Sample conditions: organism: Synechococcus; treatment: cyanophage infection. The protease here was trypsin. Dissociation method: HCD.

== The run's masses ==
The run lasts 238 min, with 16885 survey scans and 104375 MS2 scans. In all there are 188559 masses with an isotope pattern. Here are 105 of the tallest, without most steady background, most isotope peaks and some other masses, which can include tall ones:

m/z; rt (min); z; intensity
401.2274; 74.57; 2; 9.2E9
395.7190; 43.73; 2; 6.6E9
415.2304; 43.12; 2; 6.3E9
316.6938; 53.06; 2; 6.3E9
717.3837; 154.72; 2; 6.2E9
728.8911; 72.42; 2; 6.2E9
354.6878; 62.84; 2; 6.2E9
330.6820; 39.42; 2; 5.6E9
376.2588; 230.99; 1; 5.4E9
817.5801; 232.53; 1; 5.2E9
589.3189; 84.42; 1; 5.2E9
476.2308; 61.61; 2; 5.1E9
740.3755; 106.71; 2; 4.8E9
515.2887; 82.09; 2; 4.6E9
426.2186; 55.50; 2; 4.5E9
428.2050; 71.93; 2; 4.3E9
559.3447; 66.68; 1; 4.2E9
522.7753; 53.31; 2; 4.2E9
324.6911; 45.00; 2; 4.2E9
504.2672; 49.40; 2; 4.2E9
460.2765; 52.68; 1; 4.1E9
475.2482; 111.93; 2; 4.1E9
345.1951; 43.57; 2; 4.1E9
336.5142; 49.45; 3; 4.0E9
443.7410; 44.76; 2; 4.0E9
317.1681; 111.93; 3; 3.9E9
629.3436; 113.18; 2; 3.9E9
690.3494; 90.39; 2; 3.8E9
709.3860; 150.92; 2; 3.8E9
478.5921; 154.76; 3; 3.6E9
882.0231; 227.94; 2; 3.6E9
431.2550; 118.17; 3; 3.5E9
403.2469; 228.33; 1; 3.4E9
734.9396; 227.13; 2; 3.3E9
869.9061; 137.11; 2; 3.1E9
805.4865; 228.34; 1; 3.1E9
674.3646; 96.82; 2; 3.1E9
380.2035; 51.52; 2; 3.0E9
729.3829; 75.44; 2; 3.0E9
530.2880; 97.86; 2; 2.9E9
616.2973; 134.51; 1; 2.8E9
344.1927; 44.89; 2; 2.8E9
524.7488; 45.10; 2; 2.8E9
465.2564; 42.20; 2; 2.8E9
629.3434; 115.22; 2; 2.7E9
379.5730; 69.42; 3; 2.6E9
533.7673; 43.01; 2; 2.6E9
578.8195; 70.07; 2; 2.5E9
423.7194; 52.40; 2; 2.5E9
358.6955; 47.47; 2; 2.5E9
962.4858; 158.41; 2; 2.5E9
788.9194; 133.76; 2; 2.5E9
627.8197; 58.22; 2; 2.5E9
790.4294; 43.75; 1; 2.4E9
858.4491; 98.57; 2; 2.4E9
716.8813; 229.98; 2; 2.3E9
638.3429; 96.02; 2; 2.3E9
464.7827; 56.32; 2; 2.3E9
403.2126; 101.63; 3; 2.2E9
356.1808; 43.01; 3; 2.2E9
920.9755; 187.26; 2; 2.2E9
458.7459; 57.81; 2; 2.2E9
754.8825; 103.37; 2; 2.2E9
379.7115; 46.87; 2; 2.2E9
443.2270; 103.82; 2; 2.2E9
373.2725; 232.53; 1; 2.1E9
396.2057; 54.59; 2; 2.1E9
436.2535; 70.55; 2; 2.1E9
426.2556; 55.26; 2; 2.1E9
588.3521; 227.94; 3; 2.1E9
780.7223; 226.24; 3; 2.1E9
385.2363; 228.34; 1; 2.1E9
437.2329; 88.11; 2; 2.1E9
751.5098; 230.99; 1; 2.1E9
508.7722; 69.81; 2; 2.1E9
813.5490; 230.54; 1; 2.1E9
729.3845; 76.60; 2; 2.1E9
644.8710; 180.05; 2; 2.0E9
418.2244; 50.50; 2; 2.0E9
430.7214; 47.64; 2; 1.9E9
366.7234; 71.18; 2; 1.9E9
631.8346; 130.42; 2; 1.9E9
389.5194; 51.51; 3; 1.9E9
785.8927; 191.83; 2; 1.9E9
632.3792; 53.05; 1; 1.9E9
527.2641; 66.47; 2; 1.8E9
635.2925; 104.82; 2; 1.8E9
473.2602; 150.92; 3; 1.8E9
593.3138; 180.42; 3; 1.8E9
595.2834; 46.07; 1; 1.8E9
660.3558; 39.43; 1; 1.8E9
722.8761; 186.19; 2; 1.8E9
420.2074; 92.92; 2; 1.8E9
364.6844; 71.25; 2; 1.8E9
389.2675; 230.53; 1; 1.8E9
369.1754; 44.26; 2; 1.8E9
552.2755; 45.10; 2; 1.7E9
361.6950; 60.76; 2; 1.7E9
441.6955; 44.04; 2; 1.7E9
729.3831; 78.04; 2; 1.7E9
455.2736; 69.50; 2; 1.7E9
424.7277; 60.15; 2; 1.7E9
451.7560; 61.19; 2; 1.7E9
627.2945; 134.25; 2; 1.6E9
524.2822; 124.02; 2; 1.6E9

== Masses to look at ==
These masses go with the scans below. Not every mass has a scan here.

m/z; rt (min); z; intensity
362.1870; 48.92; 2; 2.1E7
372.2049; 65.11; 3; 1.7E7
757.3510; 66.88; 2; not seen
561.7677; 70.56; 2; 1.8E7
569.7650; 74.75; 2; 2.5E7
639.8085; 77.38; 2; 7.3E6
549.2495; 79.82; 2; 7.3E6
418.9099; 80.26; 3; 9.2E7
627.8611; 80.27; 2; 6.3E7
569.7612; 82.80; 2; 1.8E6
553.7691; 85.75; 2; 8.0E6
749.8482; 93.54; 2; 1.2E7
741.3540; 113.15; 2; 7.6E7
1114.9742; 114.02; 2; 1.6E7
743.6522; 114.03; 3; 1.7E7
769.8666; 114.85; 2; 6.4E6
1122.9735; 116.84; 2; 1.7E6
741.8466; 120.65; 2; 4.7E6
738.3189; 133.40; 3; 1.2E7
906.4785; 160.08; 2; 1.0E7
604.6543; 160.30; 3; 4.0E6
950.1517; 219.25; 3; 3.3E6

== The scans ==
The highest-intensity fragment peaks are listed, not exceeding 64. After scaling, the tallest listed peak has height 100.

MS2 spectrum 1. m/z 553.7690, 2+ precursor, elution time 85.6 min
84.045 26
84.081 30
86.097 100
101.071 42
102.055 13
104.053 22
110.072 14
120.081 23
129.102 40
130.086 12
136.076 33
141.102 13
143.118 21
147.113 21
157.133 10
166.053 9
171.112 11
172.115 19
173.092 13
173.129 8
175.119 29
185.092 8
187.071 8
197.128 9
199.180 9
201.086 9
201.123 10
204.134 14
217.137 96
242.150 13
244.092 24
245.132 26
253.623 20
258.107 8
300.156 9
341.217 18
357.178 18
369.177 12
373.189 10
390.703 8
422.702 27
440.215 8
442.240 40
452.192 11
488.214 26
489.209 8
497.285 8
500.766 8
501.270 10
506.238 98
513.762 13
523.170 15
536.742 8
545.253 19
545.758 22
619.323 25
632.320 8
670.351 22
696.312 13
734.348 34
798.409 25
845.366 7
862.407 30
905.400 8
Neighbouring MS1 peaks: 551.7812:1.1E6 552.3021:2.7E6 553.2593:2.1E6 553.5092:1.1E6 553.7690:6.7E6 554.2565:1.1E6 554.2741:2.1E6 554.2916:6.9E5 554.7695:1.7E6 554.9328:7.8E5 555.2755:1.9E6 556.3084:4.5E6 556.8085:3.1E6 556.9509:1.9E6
Fragment annotation:
| m/z | ion |
|---|---|
| 175.12 | y1 +R |
| 506.24 | y4 +PSM[+15.9949] |
| 253.62 | y4^2 |
| 619.32 | y5 +I |
| 734.35 | y6 +D |
| 862.41 | y7 +Q |
| 245.13 | b2 +ML |
| 373.19 | b3 +Q |
| 488.21 | b4 +D |
| 442.24 | y4-CH4SO |
| 489.21 | y4-NH3 |
| 670.35 | y6-CH4SO |
| 798.41 | y7-CH4SO |
| 422.70 | y7-H2O^2 |
| 217.14 | a2 |
| 545.25 | prec-NH3^2 |
| 185.09 | internal PS |
| 242.15 | internal LQ |
| 244.09 | internal QD |
| 357.18 | internal LQD |
| 84.05 | immonium Q-NH3 |
| 86.10 | immonium L/I |
| 101.07 | immonium Q |
| 104.05 | immonium M |
| 545.76 | prec-NH3^2 M+1 |
Interpretation: MLQDIPSM[+15.9949]R
Certainty: very high

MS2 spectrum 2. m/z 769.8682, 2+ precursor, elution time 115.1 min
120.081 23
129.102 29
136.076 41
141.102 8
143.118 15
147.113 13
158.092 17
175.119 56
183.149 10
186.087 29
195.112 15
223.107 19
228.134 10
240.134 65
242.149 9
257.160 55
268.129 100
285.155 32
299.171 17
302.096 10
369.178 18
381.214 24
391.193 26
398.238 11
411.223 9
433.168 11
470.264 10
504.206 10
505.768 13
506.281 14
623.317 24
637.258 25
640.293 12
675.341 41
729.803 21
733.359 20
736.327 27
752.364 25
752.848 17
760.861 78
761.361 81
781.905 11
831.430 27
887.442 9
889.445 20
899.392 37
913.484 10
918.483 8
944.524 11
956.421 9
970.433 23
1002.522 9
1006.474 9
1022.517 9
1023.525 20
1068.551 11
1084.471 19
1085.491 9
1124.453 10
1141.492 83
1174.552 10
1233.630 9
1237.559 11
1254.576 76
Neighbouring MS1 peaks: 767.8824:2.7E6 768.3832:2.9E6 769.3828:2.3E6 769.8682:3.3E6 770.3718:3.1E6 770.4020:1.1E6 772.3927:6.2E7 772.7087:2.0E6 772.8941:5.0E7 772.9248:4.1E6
Fragment annotation:
| m/z | ion |
|---|---|
| 175.12 | y1 +R |
| 391.19 | y3 +SE |
| 637.26 | y5 +MD |
| 736.33 | y6 +V |
| 899.39 | y7 +Y |
| 970.43 | y8 +A |
| 1084.47 | y9 +N |
| 1141.49 | y10 +G |
| 1254.58 | y11 +L |
| 186.09 | b1 +[+57.0215]-Q |
| 285.16 | b2 +V |
| 398.24 | b3 +L |
| 1237.56 | y11-NH3 |
| 268.13 | b2-NH3 |
| 381.21 | b3-NH3 |
| 623.32 | b6-NH3 |
| 158.09 | a1 |
| 257.16 | a2 |
| 760.86 | prec-H2O^2 |
| 136.08 | immonium Y |
| 761.36 | prec-H2O^2 M+1 |
Interpretation: [+57.0215]-QVLGNAYVMDSER
Certainty: moderate

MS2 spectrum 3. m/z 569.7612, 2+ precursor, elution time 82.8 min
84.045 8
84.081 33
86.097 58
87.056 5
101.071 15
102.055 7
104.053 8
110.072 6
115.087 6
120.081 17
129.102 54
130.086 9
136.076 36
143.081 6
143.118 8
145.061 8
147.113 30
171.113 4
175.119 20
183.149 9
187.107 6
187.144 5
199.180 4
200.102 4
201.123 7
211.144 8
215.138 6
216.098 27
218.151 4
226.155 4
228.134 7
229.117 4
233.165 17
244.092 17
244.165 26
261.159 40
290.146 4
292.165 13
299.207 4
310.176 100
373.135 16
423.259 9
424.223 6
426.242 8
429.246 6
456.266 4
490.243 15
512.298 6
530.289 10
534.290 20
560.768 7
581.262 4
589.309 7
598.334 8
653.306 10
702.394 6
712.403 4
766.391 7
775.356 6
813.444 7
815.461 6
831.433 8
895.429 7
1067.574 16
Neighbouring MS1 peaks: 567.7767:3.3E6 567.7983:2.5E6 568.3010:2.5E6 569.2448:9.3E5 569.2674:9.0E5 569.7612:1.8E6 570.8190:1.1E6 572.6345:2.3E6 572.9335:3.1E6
Fragment annotation:
| m/z | ion |
|---|---|
| 175.12 | y1 +R |
| 490.24 | y4 +PAM[+15.9949] |
| 653.31 | y5 +Y |
| 766.39 | y6 +L |
| 895.43 | y7 +E |
| 244.09 | b2 +[+57.0215]-DA |
| 373.14 | b3 +E |
| 426.24 | y4-CH4SO |
| 589.31 | y5-CH4SO |
| 702.39 | y6-CH4SO |
| 831.43 | y7-CH4SO |
| 145.06 | a1 |
| 216.10 | a2 |
| 84.05 | immonium E-H2O |
| 86.10 | immonium L/I |
| 102.06 | immonium E |
| 104.05 | immonium M |
| 136.08 | immonium Y |
Interpretation: [+57.0215]-DAELYPAM[+15.9949]R
Certainty: low
Other contenders: D[+57.0215]AELYPAM[+15.9949]R, very low
The fragments leave the site open.

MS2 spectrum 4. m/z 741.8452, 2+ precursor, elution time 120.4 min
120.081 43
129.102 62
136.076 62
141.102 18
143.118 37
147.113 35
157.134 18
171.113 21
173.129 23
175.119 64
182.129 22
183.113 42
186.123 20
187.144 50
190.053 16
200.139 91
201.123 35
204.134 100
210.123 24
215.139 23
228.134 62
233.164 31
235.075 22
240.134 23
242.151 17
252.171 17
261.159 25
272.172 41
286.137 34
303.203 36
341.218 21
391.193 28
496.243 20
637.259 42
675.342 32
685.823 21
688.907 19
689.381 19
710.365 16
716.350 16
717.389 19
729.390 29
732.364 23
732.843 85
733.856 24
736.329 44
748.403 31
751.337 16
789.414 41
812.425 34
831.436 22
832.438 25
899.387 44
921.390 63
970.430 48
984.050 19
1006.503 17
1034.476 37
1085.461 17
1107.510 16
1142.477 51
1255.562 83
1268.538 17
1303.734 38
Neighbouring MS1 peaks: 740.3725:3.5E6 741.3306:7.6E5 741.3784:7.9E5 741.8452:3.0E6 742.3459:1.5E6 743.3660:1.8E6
Fragment annotation:
| m/z | ion |
|---|---|
| 175.12 | y1 +R |
| 391.19 | y3 +SE |
| 637.26 | y5 +MD |
| 736.33 | y6 +V |
| 899.39 | y7 +Y |
| 970.43 | y8 +A |
| 1085.46 | y9 +N[+0.9840] |
| 1142.48 | y10 +G |
| 1255.56 | y11 +L |
| 228.13 | b2 +QV |
| 341.22 | b3 +L |
| 210.12 | b2-H2O |
| 496.24 | b5-NH3 |
| 200.14 | a2 |
| 732.84 | prec-H2O^2 |
| 286.14 | internal LGN[+0.9840] |
| 136.08 | immonium Y |
Interpretation: QVLGN[+0.9840]AYVMDSER
Certainty: very high

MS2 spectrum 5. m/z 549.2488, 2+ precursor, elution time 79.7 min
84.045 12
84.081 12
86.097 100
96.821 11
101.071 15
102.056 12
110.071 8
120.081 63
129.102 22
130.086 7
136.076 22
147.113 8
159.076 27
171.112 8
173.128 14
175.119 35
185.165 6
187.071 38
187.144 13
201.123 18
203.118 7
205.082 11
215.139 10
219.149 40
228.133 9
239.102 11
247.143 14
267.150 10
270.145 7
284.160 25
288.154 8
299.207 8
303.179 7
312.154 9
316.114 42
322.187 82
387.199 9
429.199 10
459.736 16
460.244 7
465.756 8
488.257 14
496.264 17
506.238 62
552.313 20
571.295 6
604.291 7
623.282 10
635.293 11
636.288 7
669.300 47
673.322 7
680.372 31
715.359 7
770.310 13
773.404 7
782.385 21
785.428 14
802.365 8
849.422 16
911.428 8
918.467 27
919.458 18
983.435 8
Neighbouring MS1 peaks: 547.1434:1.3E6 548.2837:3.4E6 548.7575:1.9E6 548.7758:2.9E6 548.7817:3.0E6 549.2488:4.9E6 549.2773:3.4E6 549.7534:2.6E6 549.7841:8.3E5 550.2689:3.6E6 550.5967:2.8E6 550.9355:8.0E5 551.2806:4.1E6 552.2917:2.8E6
Fragment annotation:
| m/z | ion |
|---|---|
| 175.12 | y1 +R |
| 506.24 | y4 +PAM[+31.9898] |
| 669.30 | y5 +Y |
| 782.39 | y6 +L |
| 911.43 | y7 +E |
| 187.07 | b2 +DA |
| 316.11 | b3 +E |
| 429.20 | b4 +L |
| 159.08 | a2 |
| 84.05 | immonium E-H2O |
| 86.10 | immonium L/I |
| 102.06 | immonium E |
| 136.08 | immonium Y |
Interpretation: DAELYPAM[+31.9898]R
Certainty: high

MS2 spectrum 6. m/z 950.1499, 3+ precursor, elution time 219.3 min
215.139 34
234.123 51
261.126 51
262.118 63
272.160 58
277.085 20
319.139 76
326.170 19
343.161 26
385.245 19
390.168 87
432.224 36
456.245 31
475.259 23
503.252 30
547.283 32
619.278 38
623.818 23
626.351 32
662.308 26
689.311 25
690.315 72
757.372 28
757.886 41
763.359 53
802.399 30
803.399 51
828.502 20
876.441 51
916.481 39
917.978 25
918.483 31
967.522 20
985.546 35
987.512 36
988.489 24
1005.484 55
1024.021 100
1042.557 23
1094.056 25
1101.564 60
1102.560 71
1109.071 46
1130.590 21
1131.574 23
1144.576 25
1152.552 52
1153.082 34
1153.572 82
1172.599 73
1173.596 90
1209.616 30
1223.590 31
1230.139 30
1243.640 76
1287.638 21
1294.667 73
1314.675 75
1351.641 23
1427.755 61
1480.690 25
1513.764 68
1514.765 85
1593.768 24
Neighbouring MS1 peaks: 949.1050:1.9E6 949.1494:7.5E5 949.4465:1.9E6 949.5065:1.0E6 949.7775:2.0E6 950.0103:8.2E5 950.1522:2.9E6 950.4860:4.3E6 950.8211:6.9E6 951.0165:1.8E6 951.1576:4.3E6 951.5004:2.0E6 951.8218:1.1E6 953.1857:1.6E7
Fragment annotation:
| m/z | ion |
|---|---|
| 547.28 | y5 |
| 662.31 | y6 +D |
| 763.36 | y7 +T |
| 876.44 | y8 +L |
| 1005.48 | y9 +E |
| 1152.55 | y10 +F |
| 1223.59 | y11 +A |
| 1351.64 | y12 +Q |
| 1480.69 | y13 +E |
| 1593.77 | y14 +L |
| 917.98 | y16^2 +LK |
| 1024.02 | y18^2 +PD |
| 1109.07 | y20^2 +GL |
| 1173.60 | y21^2 +E |
| 1230.14 | y22^2 +I |
| 1294.67 | y23^2 +E |
| 261.13 | b2 +IM[+15.9949] |
| 390.17 | b3 +E |
| 503.25 | b4 +I |
| 689.31 | b6 +EG |
| 802.40 | b7 +L |
| 1094.06 | b19^2 |
| 326.17 | b3-CH4SO |
| 475.26 | a4 |
| 918.48 | y16^2 M+1 |
Interpretation: IM[+15.9949]EIEGLPDLKLEQAFELTDATAER
Certainty: very high

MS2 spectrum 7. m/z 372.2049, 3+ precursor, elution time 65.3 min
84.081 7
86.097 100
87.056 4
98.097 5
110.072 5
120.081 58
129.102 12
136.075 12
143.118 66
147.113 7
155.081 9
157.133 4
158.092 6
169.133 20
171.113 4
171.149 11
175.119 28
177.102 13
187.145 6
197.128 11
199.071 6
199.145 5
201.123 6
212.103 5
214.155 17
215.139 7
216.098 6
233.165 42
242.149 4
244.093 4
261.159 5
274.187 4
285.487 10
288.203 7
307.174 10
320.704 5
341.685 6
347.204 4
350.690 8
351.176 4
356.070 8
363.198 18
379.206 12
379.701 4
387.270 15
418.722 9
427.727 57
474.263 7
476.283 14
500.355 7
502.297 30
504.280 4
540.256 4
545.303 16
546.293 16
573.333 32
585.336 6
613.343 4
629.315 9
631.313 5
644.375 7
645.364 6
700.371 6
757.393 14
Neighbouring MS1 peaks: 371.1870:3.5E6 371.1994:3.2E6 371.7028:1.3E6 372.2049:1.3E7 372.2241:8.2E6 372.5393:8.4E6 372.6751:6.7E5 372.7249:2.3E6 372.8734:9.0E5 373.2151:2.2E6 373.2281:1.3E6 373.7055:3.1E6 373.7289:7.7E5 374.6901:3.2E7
Fragment annotation:
| m/z | ion |
|---|---|
| 175.12 | y1 +R |
| 363.20 | y3 +ST |
| 476.28 | y4 +I |
| 613.34 | y5 +H |
| 307.17 | y5^2 |
| 700.37 | y6 +S |
| 350.69 | y6^2 |
| 757.39 | y7 +G |
| 427.73 | y8^2 +P |
| 285.49 | y8^3 |
| 261.16 | b2 +FI |
| 158.09 | y1-NH3 |
| 341.69 | y6-H2O^2 |
| 418.72 | y8-H2O^2 |
| 233.17 | a2 |
| 155.08 | internal PG |
| 201.12 | internal IS |
| 86.10 | immonium L/I |
| 110.07 | immonium H |
| 120.08 | immonium F |
Interpretation: FIPGSHISTR
Certainty: very high

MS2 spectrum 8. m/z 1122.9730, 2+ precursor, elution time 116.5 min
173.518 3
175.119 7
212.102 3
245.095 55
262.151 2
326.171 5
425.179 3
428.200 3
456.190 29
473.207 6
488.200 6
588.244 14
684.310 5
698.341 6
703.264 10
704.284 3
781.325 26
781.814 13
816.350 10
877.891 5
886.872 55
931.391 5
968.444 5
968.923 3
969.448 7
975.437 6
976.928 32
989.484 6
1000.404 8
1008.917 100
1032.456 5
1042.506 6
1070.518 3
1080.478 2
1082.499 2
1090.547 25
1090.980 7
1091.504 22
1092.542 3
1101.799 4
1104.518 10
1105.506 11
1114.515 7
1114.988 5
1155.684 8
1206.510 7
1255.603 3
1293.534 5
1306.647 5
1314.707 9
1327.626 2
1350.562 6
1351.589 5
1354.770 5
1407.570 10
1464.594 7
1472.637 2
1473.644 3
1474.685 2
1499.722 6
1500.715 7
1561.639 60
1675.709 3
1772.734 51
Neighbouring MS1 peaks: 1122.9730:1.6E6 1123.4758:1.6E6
Fragment annotation:
| m/z | ion |
|---|---|
| 175.12 | y1 +R |
| 262.15 | y2 +S |
| 425.18 | y3 +M[+31.9898] |
| 588.24 | y4 +Y |
| 703.26 | y5 +D |
| 816.35 | y6 +I |
| 931.39 | y7 +D |
| 1206.51 | y10 +SST |
| 1293.53 | y11 +S |
| 1350.56 | y12 +G |
| 1407.57 | y13 +G |
| 704.28 | y13^2 |
| 1464.59 | y14 +G |
| 1561.64 | y15 +P |
| 781.33 | y15^2 |
| 1675.71 | y16 +N |
| 1772.73 | y17 +P |
| 886.87 | y17^2 |
| 1008.92 | y19^2 +PM[+15.9949] |
| 326.17 | b3 +DLP |
| 473.21 | b4 +M[+15.9949] |
| 684.31 | b6 +PN |
| 1000.40 | y19-NH3^2 |
| 1090.98 | prec-CH4SO^2 |
| 212.10 | internal PN |
| 245.10 | internal PM[+15.9949] |
| 456.19 | internal PM[+15.9949]PN |
Interpretation: DLPM[+15.9949]PNPGGGSSSTDIDYM[+31.9898]SR
Certainty: high

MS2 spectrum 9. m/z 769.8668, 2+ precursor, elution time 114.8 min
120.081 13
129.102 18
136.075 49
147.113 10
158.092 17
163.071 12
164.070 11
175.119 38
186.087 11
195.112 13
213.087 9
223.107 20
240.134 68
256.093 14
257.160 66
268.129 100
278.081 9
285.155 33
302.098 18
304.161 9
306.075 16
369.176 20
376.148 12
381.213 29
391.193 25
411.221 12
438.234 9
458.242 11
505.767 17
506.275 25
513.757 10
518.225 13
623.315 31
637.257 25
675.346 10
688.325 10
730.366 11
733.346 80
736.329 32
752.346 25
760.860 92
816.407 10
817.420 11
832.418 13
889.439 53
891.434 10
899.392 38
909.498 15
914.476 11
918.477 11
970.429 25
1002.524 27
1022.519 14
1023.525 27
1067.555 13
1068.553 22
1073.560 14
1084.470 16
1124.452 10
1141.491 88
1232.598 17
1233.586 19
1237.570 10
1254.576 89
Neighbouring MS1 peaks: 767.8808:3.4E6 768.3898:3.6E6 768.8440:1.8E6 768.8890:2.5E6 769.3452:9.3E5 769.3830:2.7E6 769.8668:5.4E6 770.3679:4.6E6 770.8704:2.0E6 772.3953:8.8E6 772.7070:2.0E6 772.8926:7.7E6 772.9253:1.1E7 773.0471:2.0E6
Relative to scan 4, this peptide measures about 56.04 Da heavier. The peaks in common include scan 4's y1, y3, y5, y6, y7 and y8. Shifted by that mass: scan 4's y9 to 1141.49 (y10 here).
Fragment annotation:
| m/z | ion |
|---|---|
| 175.12 | y1 +R |
| 304.16 | y2 +E |
| 391.19 | y3 +S |
| 637.26 | y5 +MD |
| 736.33 | y6 +V |
| 899.39 | y7 +Y |
| 970.43 | y8 +A |
| 1084.47 | y9 +N |
| 1141.49 | y10 +G |
| 1254.58 | y11 +L |
| 186.09 | b1 +[+57.0215]-Q |
| 285.16 | b2 +V |
| 268.13 | b2-NH3 |
| 381.21 | b3-NH3 |
| 438.23 | b4-NH3 |
| 623.32 | b6-NH3 |
| 158.09 | a1 |
| 257.16 | a2 |
| 760.86 | prec-H2O^2 |
| 136.08 | immonium Y |
Interpretation: [+57.0215]-QVLGNAYVMDSER
Certainty: low

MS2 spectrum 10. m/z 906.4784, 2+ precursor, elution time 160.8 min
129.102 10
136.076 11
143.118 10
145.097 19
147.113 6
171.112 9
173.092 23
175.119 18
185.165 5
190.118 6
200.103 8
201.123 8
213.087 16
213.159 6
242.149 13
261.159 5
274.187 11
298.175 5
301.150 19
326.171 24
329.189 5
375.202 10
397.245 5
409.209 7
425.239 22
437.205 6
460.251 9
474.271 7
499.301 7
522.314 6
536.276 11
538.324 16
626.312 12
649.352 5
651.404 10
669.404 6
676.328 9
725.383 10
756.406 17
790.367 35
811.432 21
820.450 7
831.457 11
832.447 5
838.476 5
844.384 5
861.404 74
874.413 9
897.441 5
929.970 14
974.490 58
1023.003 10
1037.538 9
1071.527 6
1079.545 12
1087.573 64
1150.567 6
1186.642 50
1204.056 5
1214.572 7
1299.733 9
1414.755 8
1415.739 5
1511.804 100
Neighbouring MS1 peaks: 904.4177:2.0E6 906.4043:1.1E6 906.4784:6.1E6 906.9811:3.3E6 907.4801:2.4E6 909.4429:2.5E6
Fragment annotation:
| m/z | ion |
|---|---|
| 175.12 | y1 +R |
| 274.19 | y2 +V |
| 460.25 | y4 +GE |
| 676.33 | y6 +SE |
| 790.37 | y7 +N |
| 861.40 | y8 +A |
| 974.49 | y9 +L |
| 1087.57 | y10 +L |
| 1186.64 | y11 +V |
| 1299.73 | y12 +I |
| 1414.76 | y13 +D |
| 1511.80 | y14 +P |
| 756.41 | y14^2 |
| 173.09 | b2 +TA |
| 301.15 | b3 +Q |
| 626.31 | b6 +PDI |
| 725.38 | b7 +V |
| 844.38 | y8-NH3 |
| 811.43 | y15-H2O^2 |
| 145.10 | a2 |
| 185.17 | internal IV-CO |
| 200.10 | internal AQ |
| 213.09 | internal PD |
| 213.16 | internal IV |
| 326.17 | internal PDI |
| 425.24 | internal PDIV |
| 538.32 | internal PDIVL |
| 651.40 | internal PDIVLL |
Interpretation: TAQPDIVLLANSEGEVR
Certainty: very high

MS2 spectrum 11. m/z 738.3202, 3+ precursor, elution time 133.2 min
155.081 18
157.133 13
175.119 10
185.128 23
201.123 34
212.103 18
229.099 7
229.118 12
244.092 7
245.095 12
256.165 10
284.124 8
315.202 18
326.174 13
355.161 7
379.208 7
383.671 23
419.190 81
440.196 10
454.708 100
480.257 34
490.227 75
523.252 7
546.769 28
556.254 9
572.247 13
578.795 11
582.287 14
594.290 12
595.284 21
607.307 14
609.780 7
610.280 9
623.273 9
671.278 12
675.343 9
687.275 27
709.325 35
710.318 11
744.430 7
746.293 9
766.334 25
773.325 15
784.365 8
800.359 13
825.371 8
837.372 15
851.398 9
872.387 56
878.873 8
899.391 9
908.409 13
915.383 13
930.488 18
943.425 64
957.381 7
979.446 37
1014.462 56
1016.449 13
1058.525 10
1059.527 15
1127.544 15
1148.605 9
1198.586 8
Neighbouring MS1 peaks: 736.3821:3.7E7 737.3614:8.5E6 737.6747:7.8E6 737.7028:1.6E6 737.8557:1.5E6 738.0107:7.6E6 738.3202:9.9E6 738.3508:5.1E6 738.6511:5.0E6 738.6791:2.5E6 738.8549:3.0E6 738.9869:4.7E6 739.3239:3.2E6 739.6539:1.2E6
Fragment annotation:
| m/z | ion |
|---|---|
| 175.12 | y1 +R |
| 572.25 | y4 +YM[+15.9949]S |
| 687.28 | y5 +D |
| 800.36 | y6 +I |
| 915.38 | y7 +D |
| 773.33 | y15^2 |
| 878.87 | y17^2 +PN |
| 229.12 | b2 +DL |
| 623.27 | y5-CH4SO |
| 201.12 | a2 |
Interpretation: DLPMPNPGGGSSSTDIDYM[+15.9949]SR
Certainty: high

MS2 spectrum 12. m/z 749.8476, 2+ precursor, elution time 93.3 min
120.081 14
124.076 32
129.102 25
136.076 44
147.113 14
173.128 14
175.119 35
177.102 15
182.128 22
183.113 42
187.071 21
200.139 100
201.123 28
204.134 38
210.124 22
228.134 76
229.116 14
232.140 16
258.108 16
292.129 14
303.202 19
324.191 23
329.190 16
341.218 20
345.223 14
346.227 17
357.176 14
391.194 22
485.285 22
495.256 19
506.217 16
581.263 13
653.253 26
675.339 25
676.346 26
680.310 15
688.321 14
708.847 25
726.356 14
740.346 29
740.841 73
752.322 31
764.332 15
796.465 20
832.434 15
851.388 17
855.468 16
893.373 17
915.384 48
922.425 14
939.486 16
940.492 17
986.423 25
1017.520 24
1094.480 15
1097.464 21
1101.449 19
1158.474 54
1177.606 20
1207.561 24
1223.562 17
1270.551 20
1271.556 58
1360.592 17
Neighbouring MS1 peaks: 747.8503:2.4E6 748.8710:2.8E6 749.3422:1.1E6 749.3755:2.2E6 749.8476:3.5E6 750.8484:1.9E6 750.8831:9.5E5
Against scan 4, this peptide measures about 16.00 Da heavier. The peaks in common include scan 4's b2, b3, y1 and y3. Shifted by that mass: scan 4's y5 to 653.25, y6 to 752.32, y7 to 915.38, y8 to 986.42, y9 to 1101.45.
Fragment annotation:
| m/z | ion |
|---|---|
| 175.12 | y1 +R |
| 391.19 | y3 +SE |
| 506.22 | y4 +D |
| 653.25 | y5 +M[+15.9949] |
| 752.32 | y6 +V |
| 915.38 | y7 +Y |
| 986.42 | y8 +A |
| 1101.45 | y9 +N[+0.9840] |
| 1158.47 | y10 +G |
| 1271.56 | y11 +L |
| 228.13 | b2 +QV |
| 341.22 | b3 +L |
| 688.32 | y6-CH4SO |
| 851.39 | y7-CH4SO |
| 922.43 | y8-CH4SO |
| 1094.48 | y10-CH4SO |
| 1207.56 | y11-CH4SO |
| 210.12 | b2-H2O |
| 324.19 | b3-NH3 |
| 495.26 | b5-H2O |
| 200.14 | a2 |
| 740.84 | prec-H2O^2 |
| 187.07 | internal N[+0.9840]A |
| 357.18 | internal LGN[+0.9840]A |
| 136.08 | immonium Y |
Interpretation: QVLGN[+0.9840]AYVM[+15.9949]DSER
Certainty: very high

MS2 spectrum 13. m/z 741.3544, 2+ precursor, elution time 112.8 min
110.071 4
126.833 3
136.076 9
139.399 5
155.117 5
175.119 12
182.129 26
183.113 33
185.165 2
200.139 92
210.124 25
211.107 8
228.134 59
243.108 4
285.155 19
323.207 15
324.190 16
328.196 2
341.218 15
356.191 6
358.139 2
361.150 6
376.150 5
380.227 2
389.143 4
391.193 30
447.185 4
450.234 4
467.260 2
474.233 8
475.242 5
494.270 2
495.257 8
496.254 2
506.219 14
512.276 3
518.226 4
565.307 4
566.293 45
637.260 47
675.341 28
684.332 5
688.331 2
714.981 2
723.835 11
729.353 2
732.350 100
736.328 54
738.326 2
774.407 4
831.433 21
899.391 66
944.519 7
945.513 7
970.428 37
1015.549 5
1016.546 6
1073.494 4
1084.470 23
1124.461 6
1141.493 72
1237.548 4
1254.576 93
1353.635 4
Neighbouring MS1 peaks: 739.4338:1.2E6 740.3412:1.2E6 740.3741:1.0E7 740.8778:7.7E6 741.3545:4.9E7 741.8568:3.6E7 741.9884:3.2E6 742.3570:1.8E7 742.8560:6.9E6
Relative to scan 4, this peptide measures about 0.98 Da lighter. The peaks in common include that scan's b2, b3, y1, y3, y5, y6, y7 and y8. Shifted by that mass: scan 4's y9 to 1084.47, y10 to 1141.49, y11 to 1254.58.
Fragment annotation:
| m/z | ion |
|---|---|
| 175.12 | y1 +R |
| 391.19 | y3 +SE |
| 506.22 | y4 +D |
| 637.26 | y5 +M |
| 736.33 | y6 +V |
| 899.39 | y7 +Y |
| 970.43 | y8 +A |
| 1084.47 | y9 +N |
| 1141.49 | y10 +G |
| 1254.58 | y11 +L |
| 1353.64 | y12 +V |
| 228.13 | b2 +QV |
| 341.22 | b3 +L |
| 1124.46 | y10-NH3 |
| 1237.55 | y11-NH3 |
| 210.12 | b2-H2O |
| 211.11 | b2-NH3 |
| 323.21 | b3-H2O |
| 324.19 | b3-NH3 |
| 380.23 | b4-H2O |
| 494.27 | b5-H2O |
| 495.26 | b5-NH3 |
| 565.31 | b6-H2O |
| 566.29 | b6-NH3 |
| 729.35 | b7-NH3 |
| 200.14 | a2 |
| 732.35 | prec-H2O^2 |
| 243.11 | internal GNA |
| 285.16 | internal LGN |
| 356.19 | internal LGNA |
| 136.08 | immonium Y |
Interpretation: QVLGNAYVMDSER
Certainty: very high
Likely co-fragmented peptide: ETYAALGVPTGSASR, charge 2, m/z 740.37; its peaks: y7 675.34, y8 774.41, y9 831.43, y10 944.52, y11 1015.55

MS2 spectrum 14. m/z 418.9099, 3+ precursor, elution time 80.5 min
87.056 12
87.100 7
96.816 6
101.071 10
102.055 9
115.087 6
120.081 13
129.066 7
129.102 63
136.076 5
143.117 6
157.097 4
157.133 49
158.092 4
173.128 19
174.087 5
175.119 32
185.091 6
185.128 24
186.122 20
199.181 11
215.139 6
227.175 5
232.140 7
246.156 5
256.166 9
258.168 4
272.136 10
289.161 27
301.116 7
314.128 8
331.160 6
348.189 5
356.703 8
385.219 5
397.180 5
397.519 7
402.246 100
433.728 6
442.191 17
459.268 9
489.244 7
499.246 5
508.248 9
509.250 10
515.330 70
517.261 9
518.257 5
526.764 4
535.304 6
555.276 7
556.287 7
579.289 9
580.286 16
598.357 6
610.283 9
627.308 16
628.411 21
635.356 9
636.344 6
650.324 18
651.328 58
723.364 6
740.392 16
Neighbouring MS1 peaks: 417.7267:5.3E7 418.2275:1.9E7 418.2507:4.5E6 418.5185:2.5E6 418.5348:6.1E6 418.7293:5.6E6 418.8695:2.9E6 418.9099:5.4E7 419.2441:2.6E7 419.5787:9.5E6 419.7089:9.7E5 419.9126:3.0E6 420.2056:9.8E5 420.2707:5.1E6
Fragment annotation:
| m/z | ion |
|---|---|
| 175.12 | y1 +R |
| 289.16 | y2 +N |
| 402.25 | y3 +I |
| 515.33 | y4 +L |
| 258.17 | y4^2 |
| 628.41 | y5 +L |
| 535.30 | y9^2 |
| 186.12 | b2 +GK |
| 499.25 | b5 +PSE |
| 627.31 | b6 +Q |
| 740.39 | b7 +L |
| 158.09 | y1-NH3 |
| 272.14 | y2-NH3 |
| 385.22 | y3-NH3 |
| 610.28 | b6-NH3 |
| 723.36 | b7-NH3 |
| 442.19 | internal PSEQ |
| 555.28 | internal PSEQL |
| 87.06 | immonium N |
| 101.07 | immonium Q |
| 102.06 | immonium E |
Interpretation: GKPSEQLLINR
Certainty: very high

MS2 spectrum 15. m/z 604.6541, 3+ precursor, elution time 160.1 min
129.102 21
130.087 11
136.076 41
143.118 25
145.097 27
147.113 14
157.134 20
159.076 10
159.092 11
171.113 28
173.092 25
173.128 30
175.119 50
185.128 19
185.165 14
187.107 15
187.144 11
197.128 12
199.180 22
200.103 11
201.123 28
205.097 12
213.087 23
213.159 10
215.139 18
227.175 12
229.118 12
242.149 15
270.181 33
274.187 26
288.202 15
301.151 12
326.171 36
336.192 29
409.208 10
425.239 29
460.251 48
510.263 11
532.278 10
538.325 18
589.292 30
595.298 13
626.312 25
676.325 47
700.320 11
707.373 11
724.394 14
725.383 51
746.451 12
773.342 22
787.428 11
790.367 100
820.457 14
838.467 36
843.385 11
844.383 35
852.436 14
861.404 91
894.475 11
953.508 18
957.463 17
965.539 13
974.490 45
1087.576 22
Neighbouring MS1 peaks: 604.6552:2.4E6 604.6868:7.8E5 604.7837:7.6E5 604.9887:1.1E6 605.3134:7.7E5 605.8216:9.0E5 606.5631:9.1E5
Same neutral mass as scan 10, at another charge. Shared peaks include scan 10's y1, y2, y4, y6, y7, y8, y9 and y10.
Fragment annotation:
| m/z | ion |
|---|---|
| 175.12 | y1 +R |
| 274.19 | y2 +V |
| 460.25 | y4 +GE |
| 589.29 | y5 +E |
| 676.33 | y6 +S |
| 790.37 | y7 +N |
| 861.40 | y8 +A |
| 974.49 | y9 +L |
| 1087.58 | y10 +L |
| 173.09 | b2 +TA |
| 301.15 | b3 +Q |
| 626.31 | b6 +PDI |
| 725.38 | b7 +V |
| 838.47 | b8 +L |
| 773.34 | y7-NH3 |
| 844.38 | y8-NH3 |
| 957.46 | y9-NH3 |
| 707.37 | b7-H2O |
| 820.46 | b8-H2O |
| 145.10 | a2 |
| 157.13 | internal LA-CO |
| 185.13 | internal LA |
| 185.17 | internal IV-CO |
| 199.18 | internal LL-CO |
| 200.10 | internal AQ |
| 201.12 | internal DI-CO |
| 213.09 | internal PD |
| 213.16 | internal IV |
| 227.18 | internal LL |
| 229.12 | internal DI |
| 326.17 | internal PDI |
| 425.24 | internal PDIV |
| 538.33 | internal PDIVL |
Interpretation: TAQPDIVLLANSEGEVR
Certainty: very high

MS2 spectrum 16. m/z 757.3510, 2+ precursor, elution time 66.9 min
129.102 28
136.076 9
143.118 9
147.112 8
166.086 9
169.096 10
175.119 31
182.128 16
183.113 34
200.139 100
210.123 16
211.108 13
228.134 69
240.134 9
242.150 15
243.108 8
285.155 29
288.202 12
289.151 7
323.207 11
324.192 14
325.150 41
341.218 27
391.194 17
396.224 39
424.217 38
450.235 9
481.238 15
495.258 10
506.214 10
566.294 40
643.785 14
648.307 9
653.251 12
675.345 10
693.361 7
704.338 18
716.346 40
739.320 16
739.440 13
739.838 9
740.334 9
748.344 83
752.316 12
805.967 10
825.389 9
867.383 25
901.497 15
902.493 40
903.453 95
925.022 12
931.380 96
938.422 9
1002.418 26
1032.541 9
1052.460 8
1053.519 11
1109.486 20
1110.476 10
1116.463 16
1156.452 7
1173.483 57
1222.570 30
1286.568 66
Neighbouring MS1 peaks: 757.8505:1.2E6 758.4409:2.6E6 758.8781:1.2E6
Against scan 13, this peptide measures about 31.99 Da heavier. Shared peaks include that scan's b2, b3, y1 and y3. Moved by the same mass: that scan's y7 to 931.38, y8 to 1002.42, y9 to 1116.46, y10 to 1173.48, y11 to 1286.57.
Fragment annotation:
| m/z | ion |
|---|---|
| 175.12 | y1 +R |
| 391.19 | y3 +SE |
| 931.38 | y7 |
| 1002.42 | y8 +A |
| 1116.46 | y9 +N |
| 1173.48 | y10 +G |
| 1286.57 | y11 +L |
| 643.79 | y11^2 |
| 228.13 | b2 +QV |
| 341.22 | b3 +L |
| 1156.45 | y10-NH3 |
| 210.12 | b2-H2O |
| 211.11 | b2-NH3 |
| 323.21 | b3-H2O |
| 324.19 | b3-NH3 |
| 495.26 | b5-NH3 |
| 566.29 | b6-NH3 |
| 200.14 | a2 |
| 748.34 | prec-H2O^2 |
| 243.11 | internal GNA |
| 285.16 | internal LGN |
| 136.08 | immonium Y |
Interpretation: QVLGNAYVM[+31.9898]DSER
Certainty: high

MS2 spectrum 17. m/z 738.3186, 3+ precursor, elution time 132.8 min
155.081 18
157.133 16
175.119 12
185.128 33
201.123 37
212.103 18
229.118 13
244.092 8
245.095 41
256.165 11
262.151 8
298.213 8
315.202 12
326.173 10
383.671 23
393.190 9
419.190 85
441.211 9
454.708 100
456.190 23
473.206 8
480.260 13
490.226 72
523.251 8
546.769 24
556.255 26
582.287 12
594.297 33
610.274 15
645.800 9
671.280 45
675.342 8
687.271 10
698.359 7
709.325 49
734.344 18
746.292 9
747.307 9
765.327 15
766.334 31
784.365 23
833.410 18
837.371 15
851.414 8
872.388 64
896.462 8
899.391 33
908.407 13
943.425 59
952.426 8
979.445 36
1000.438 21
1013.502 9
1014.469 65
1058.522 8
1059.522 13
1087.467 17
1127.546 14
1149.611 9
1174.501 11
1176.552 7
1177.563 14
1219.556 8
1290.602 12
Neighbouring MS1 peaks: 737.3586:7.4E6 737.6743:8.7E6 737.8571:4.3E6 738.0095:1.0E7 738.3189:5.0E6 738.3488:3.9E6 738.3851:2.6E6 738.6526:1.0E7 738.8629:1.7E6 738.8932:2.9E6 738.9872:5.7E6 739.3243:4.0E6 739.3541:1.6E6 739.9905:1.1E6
Against scan 8, this peptide measures about 32.00 Da lighter. Recurring here: scan 8's b3, b4, y1 and y2. Moved by the same mass: scan 8's y3 to 393.19, y4 to 556.26, y5 to 671.28, y6 to 784.37, y7 to 899.39.
Fragment annotation:
| m/z | ion |
|---|---|
| 175.12 | y1 +R |
| 262.15 | y2 +S |
| 393.19 | y3 +M |
| 556.26 | y4 +Y |
| 671.28 | y5 +D |
| 784.37 | y6 +I |
| 899.39 | y7 +D |
| 1000.44 | y8 +T |
| 1087.47 | y9 +S |
| 1174.50 | y10 +S |
| 765.33 | y15^2 |
| 229.12 | b2 +DL |
| 326.17 | b3 +P |
| 473.21 | b4 +M[+15.9949] |
| 952.43 | b10 |
| 201.12 | a2 |
| 212.10 | internal PGG |
| 456.19 | internal PM[+15.9949]PN |
Interpretation: DLPM[+15.9949]PNPGGGSSSTDIDYMSR
Certainty: very high

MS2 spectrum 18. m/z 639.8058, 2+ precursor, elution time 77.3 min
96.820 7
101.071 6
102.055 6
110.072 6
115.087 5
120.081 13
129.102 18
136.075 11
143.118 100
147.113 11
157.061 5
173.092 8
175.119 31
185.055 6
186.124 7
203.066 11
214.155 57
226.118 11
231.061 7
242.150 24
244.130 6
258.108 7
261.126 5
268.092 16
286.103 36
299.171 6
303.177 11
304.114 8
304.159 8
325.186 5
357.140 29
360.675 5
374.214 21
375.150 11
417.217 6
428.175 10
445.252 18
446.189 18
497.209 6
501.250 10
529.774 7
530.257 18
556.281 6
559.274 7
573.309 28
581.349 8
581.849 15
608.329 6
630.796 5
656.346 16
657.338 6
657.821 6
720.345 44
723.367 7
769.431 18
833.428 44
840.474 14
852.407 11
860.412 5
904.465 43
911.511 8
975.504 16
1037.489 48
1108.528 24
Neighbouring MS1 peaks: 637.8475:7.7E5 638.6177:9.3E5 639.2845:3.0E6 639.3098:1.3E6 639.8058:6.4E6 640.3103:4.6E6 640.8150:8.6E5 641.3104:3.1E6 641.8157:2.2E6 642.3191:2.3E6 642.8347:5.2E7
Fragment annotation:
| m/z | ion |
|---|---|
| 175.12 | y1 +R |
| 303.18 | y2 +Q |
| 374.21 | y3 +A |
| 445.25 | y4 +A |
| 573.31 | y5 +Q |
| 720.35 | y6 +M[+15.9949] |
| 360.68 | y6^2 |
| 833.43 | y7 +L |
| 417.22 | y7^2 |
| 904.47 | y8 +A |
| 975.50 | y9 +A |
| 203.07 | b2 +DS |
| 304.11 | b3 +T |
| 375.15 | b4 +A |
| 446.19 | b5 +A |
| 559.27 | b6 +L |
| 556.28 | y5-NH3 |
| 656.35 | y6-CH4SO |
| 769.43 | y7-CH4SO |
| 529.77 | y10-H2O^2 |
| 185.06 | b2-H2O |
| 286.10 | b3-H2O |
| 357.14 | b4-H2O |
| 428.18 | b5-H2O |
| 173.09 | internal TA |
| 226.12 | internal TAA-H2O |
| 244.13 | internal TAA |
| 261.13 | internal LM[+15.9949] |
| 101.07 | immonium Q |
Interpretation: DSTAALM[+15.9949]QAAQR
Certainty: very high

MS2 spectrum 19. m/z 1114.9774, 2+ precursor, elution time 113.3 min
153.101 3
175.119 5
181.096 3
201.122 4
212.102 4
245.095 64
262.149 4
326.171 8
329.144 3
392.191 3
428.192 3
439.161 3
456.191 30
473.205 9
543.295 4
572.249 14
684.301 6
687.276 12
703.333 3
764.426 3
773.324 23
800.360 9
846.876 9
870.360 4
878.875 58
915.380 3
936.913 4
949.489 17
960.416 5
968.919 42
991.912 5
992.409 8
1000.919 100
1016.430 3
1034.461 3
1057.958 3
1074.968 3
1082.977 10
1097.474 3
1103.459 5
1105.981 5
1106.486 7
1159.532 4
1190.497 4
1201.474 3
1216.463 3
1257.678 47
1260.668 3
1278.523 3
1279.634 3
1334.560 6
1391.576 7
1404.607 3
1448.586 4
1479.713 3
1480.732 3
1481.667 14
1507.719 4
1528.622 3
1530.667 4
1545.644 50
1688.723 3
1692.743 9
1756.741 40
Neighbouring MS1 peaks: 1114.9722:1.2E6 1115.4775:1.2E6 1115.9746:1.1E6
Relative to scan 11, the neutral mass is about 16.00 Da heavier. Recurring here: that scan's y1, y4, y5, y6, y7, y15^2 and y17^2.
Fragment annotation:
| m/z | ion |
|---|---|
| 175.12 | y1 +R |
| 262.15 | y2 +S |
| 572.25 | y4 +YM[+15.9949] |
| 687.28 | y5 +D |
| 800.36 | y6 +I |
| 915.38 | y7 +D |
| 1016.43 | y8 +T |
| 1103.46 | y9 +S |
| 1190.50 | y10 +S |
| 1334.56 | y12 +GS |
| 1391.58 | y13 +G |
| 1448.59 | y14 +G |
| 1545.64 | y15 +P |
| 773.32 | y15^2 |
| 1756.74 | y17 +PN |
| 878.88 | y17^2 |
| 1000.92 | y19^2 +PM[+15.9949] |
| 326.17 | b3 +DLP |
| 473.21 | b4 +M[+15.9949] |
| 684.30 | b6 +PN |
| 1528.62 | y15-NH3 |
| 1692.74 | y17-CH4SO |
| 846.88 | y17-CH4SO^2 |
| 870.36 | y17-NH3^2 |
| 968.92 | y19-CH4SO^2 |
| 991.91 | y19-H2O^2 |
| 992.41 | y19-NH3^2 |
| 201.12 | a2 |
| 1082.98 | prec-CH4SO^2 |
| 1105.98 | prec-H2O^2 |
| 212.10 | internal PN |
| 245.10 | internal PM[+15.9949] |
| 456.19 | internal PM[+15.9949]PN |
| 1106.49 | prec-H2O^2 M+1 |
Interpretation: DLPM[+15.9949]PNPGGGSSSTDIDYM[+15.9949]SR
Certainty: very high

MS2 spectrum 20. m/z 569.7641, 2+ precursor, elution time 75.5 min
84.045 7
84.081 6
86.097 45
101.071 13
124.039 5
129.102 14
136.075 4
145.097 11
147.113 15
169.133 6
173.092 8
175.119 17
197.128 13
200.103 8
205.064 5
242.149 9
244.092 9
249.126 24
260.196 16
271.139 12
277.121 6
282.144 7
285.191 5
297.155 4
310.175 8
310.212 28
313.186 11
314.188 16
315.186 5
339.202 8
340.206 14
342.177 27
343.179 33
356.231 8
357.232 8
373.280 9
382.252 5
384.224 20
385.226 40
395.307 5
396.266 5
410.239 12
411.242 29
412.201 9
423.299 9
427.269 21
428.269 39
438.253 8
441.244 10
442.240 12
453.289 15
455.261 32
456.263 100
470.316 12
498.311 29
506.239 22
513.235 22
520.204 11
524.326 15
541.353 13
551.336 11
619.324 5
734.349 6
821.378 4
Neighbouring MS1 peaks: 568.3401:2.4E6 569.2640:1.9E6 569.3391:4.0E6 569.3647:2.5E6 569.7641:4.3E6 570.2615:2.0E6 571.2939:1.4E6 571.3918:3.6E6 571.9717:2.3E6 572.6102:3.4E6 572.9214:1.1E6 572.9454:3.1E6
Fragment annotation:
| m/z | ion |
|---|---|
| 175.12 | y1 +R |
| 506.24 | y4 +PSM[+15.9949] |
| 619.32 | y5 +I |
| 734.35 | y6 +D |
| 277.12 | b2 +M[+31.9898]L |
| 520.20 | b4 +QD |
| 442.24 | y4-CH4SO |
| 249.13 | a2 |
| 84.05 | immonium Q-NH3 |
| 86.10 | immonium L/I |
| 101.07 | immonium Q |
Interpretation: M[+31.9898]LQDIPSM[+15.9949]R
Certainty: very low

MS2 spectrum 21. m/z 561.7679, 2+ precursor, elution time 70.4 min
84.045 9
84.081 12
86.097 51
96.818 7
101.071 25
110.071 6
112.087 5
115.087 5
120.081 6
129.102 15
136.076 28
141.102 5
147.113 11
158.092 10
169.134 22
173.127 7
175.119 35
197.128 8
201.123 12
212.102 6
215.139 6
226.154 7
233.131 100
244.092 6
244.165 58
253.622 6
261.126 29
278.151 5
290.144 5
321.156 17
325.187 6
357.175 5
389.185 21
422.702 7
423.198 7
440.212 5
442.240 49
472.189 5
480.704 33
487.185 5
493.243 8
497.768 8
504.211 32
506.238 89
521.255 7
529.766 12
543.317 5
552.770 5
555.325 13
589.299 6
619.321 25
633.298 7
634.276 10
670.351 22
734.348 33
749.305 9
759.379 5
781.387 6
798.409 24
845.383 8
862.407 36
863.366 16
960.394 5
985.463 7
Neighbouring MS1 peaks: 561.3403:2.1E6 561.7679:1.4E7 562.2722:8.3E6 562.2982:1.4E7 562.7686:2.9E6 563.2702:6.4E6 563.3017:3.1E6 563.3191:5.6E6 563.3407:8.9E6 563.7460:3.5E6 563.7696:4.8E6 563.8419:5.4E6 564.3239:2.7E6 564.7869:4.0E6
Relative to scan 1, this peptide measures about 16.00 Da heavier. The peaks in common include that scan's y1, y4, y4^2, y5, y6 and y7. Shifted by that mass: that scan's b2 to 261.13, b3 to 389.19, b4 to 504.21.
Fragment annotation:
| m/z | ion |
|---|---|
| 175.12 | y1 +R |
| 506.24 | y4 +PSM[+15.9949] |
| 253.62 | y4^2 |
| 619.32 | y5 +I |
| 734.35 | y6 +D |
| 862.41 | y7 +Q |
| 261.13 | b2 +M[+15.9949]L |
| 389.19 | b3 +Q |
| 504.21 | b4 +D |
| 158.09 | y1-NH3 |
| 442.24 | y4-CH4SO |
| 555.33 | y5-CH4SO |
| 670.35 | y6-CH4SO |
| 798.41 | y7-CH4SO |
| 845.38 | y7-NH3 |
| 422.70 | y7-H2O^2 |
| 423.20 | y7-NH3^2 |
| 197.13 | b2-CH4SO |
| 325.19 | b3-CH4SO |
| 440.21 | b4-CH4SO |
| 487.19 | b4-NH3 |
| 233.13 | a2 |
| 529.77 | prec-CH4SO^2 |
| 244.09 | internal QD |
| 357.18 | internal LQD |
| 84.05 | immonium Q-NH3 |
| 86.10 | immonium L/I |
| 101.07 | immonium Q |
| 112.09 | immonium R-NH3 |
Interpretation: M[+15.9949]LQDIPSM[+15.9949]R
Certainty: very high

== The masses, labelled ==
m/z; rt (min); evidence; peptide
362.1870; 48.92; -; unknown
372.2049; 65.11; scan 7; FIPGSHISTR
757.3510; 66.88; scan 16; QVLGNAYVM[+31.9898]DSER
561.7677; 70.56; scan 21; M[+15.9949]LQDIPSM[+15.9949]R
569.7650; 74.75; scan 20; M[+31.9898]LQDIPSM[+15.9949]R (only a guess)
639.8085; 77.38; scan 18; DSTAALM[+15.9949]QAAQR
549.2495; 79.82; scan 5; DAELYPAM[+31.9898]R
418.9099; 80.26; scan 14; GKPSEQLLINR
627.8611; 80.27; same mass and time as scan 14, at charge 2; GKPSEQLLINR
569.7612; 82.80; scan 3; [+57.0215]-DAELYPAM[+15.9949]R (uncertain)
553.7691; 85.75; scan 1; MLQDIPSM[+15.9949]R
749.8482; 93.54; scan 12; QVLGN[+0.9840]AYVM[+15.9949]DSER
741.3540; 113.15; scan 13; QVLGNAYVMDSER
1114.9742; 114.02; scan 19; DLPM[+15.9949]PNPGGGSSSTDIDYM[+15.9949]SR
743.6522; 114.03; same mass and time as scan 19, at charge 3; DLPM[+15.9949]PNPGGGSSSTDIDYM[+15.9949]SR
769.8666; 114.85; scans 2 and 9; [+57.0215]-QVLGNAYVMDSER (uncertain)
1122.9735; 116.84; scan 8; DLPM[+15.9949]PNPGGGSSSTDIDYM[+31.9898]SR
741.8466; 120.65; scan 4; QVLGN[+0.9840]AYVMDSER
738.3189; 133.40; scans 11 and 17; DLPM[+15.9949]PNPGGGSSSTDIDYMSR
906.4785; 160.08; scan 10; TAQPDIVLLANSEGEVR
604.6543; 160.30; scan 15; TAQPDIVLLANSEGEVR
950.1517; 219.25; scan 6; IM[+15.9949]EIEGLPDLKLEQAFELTDATAER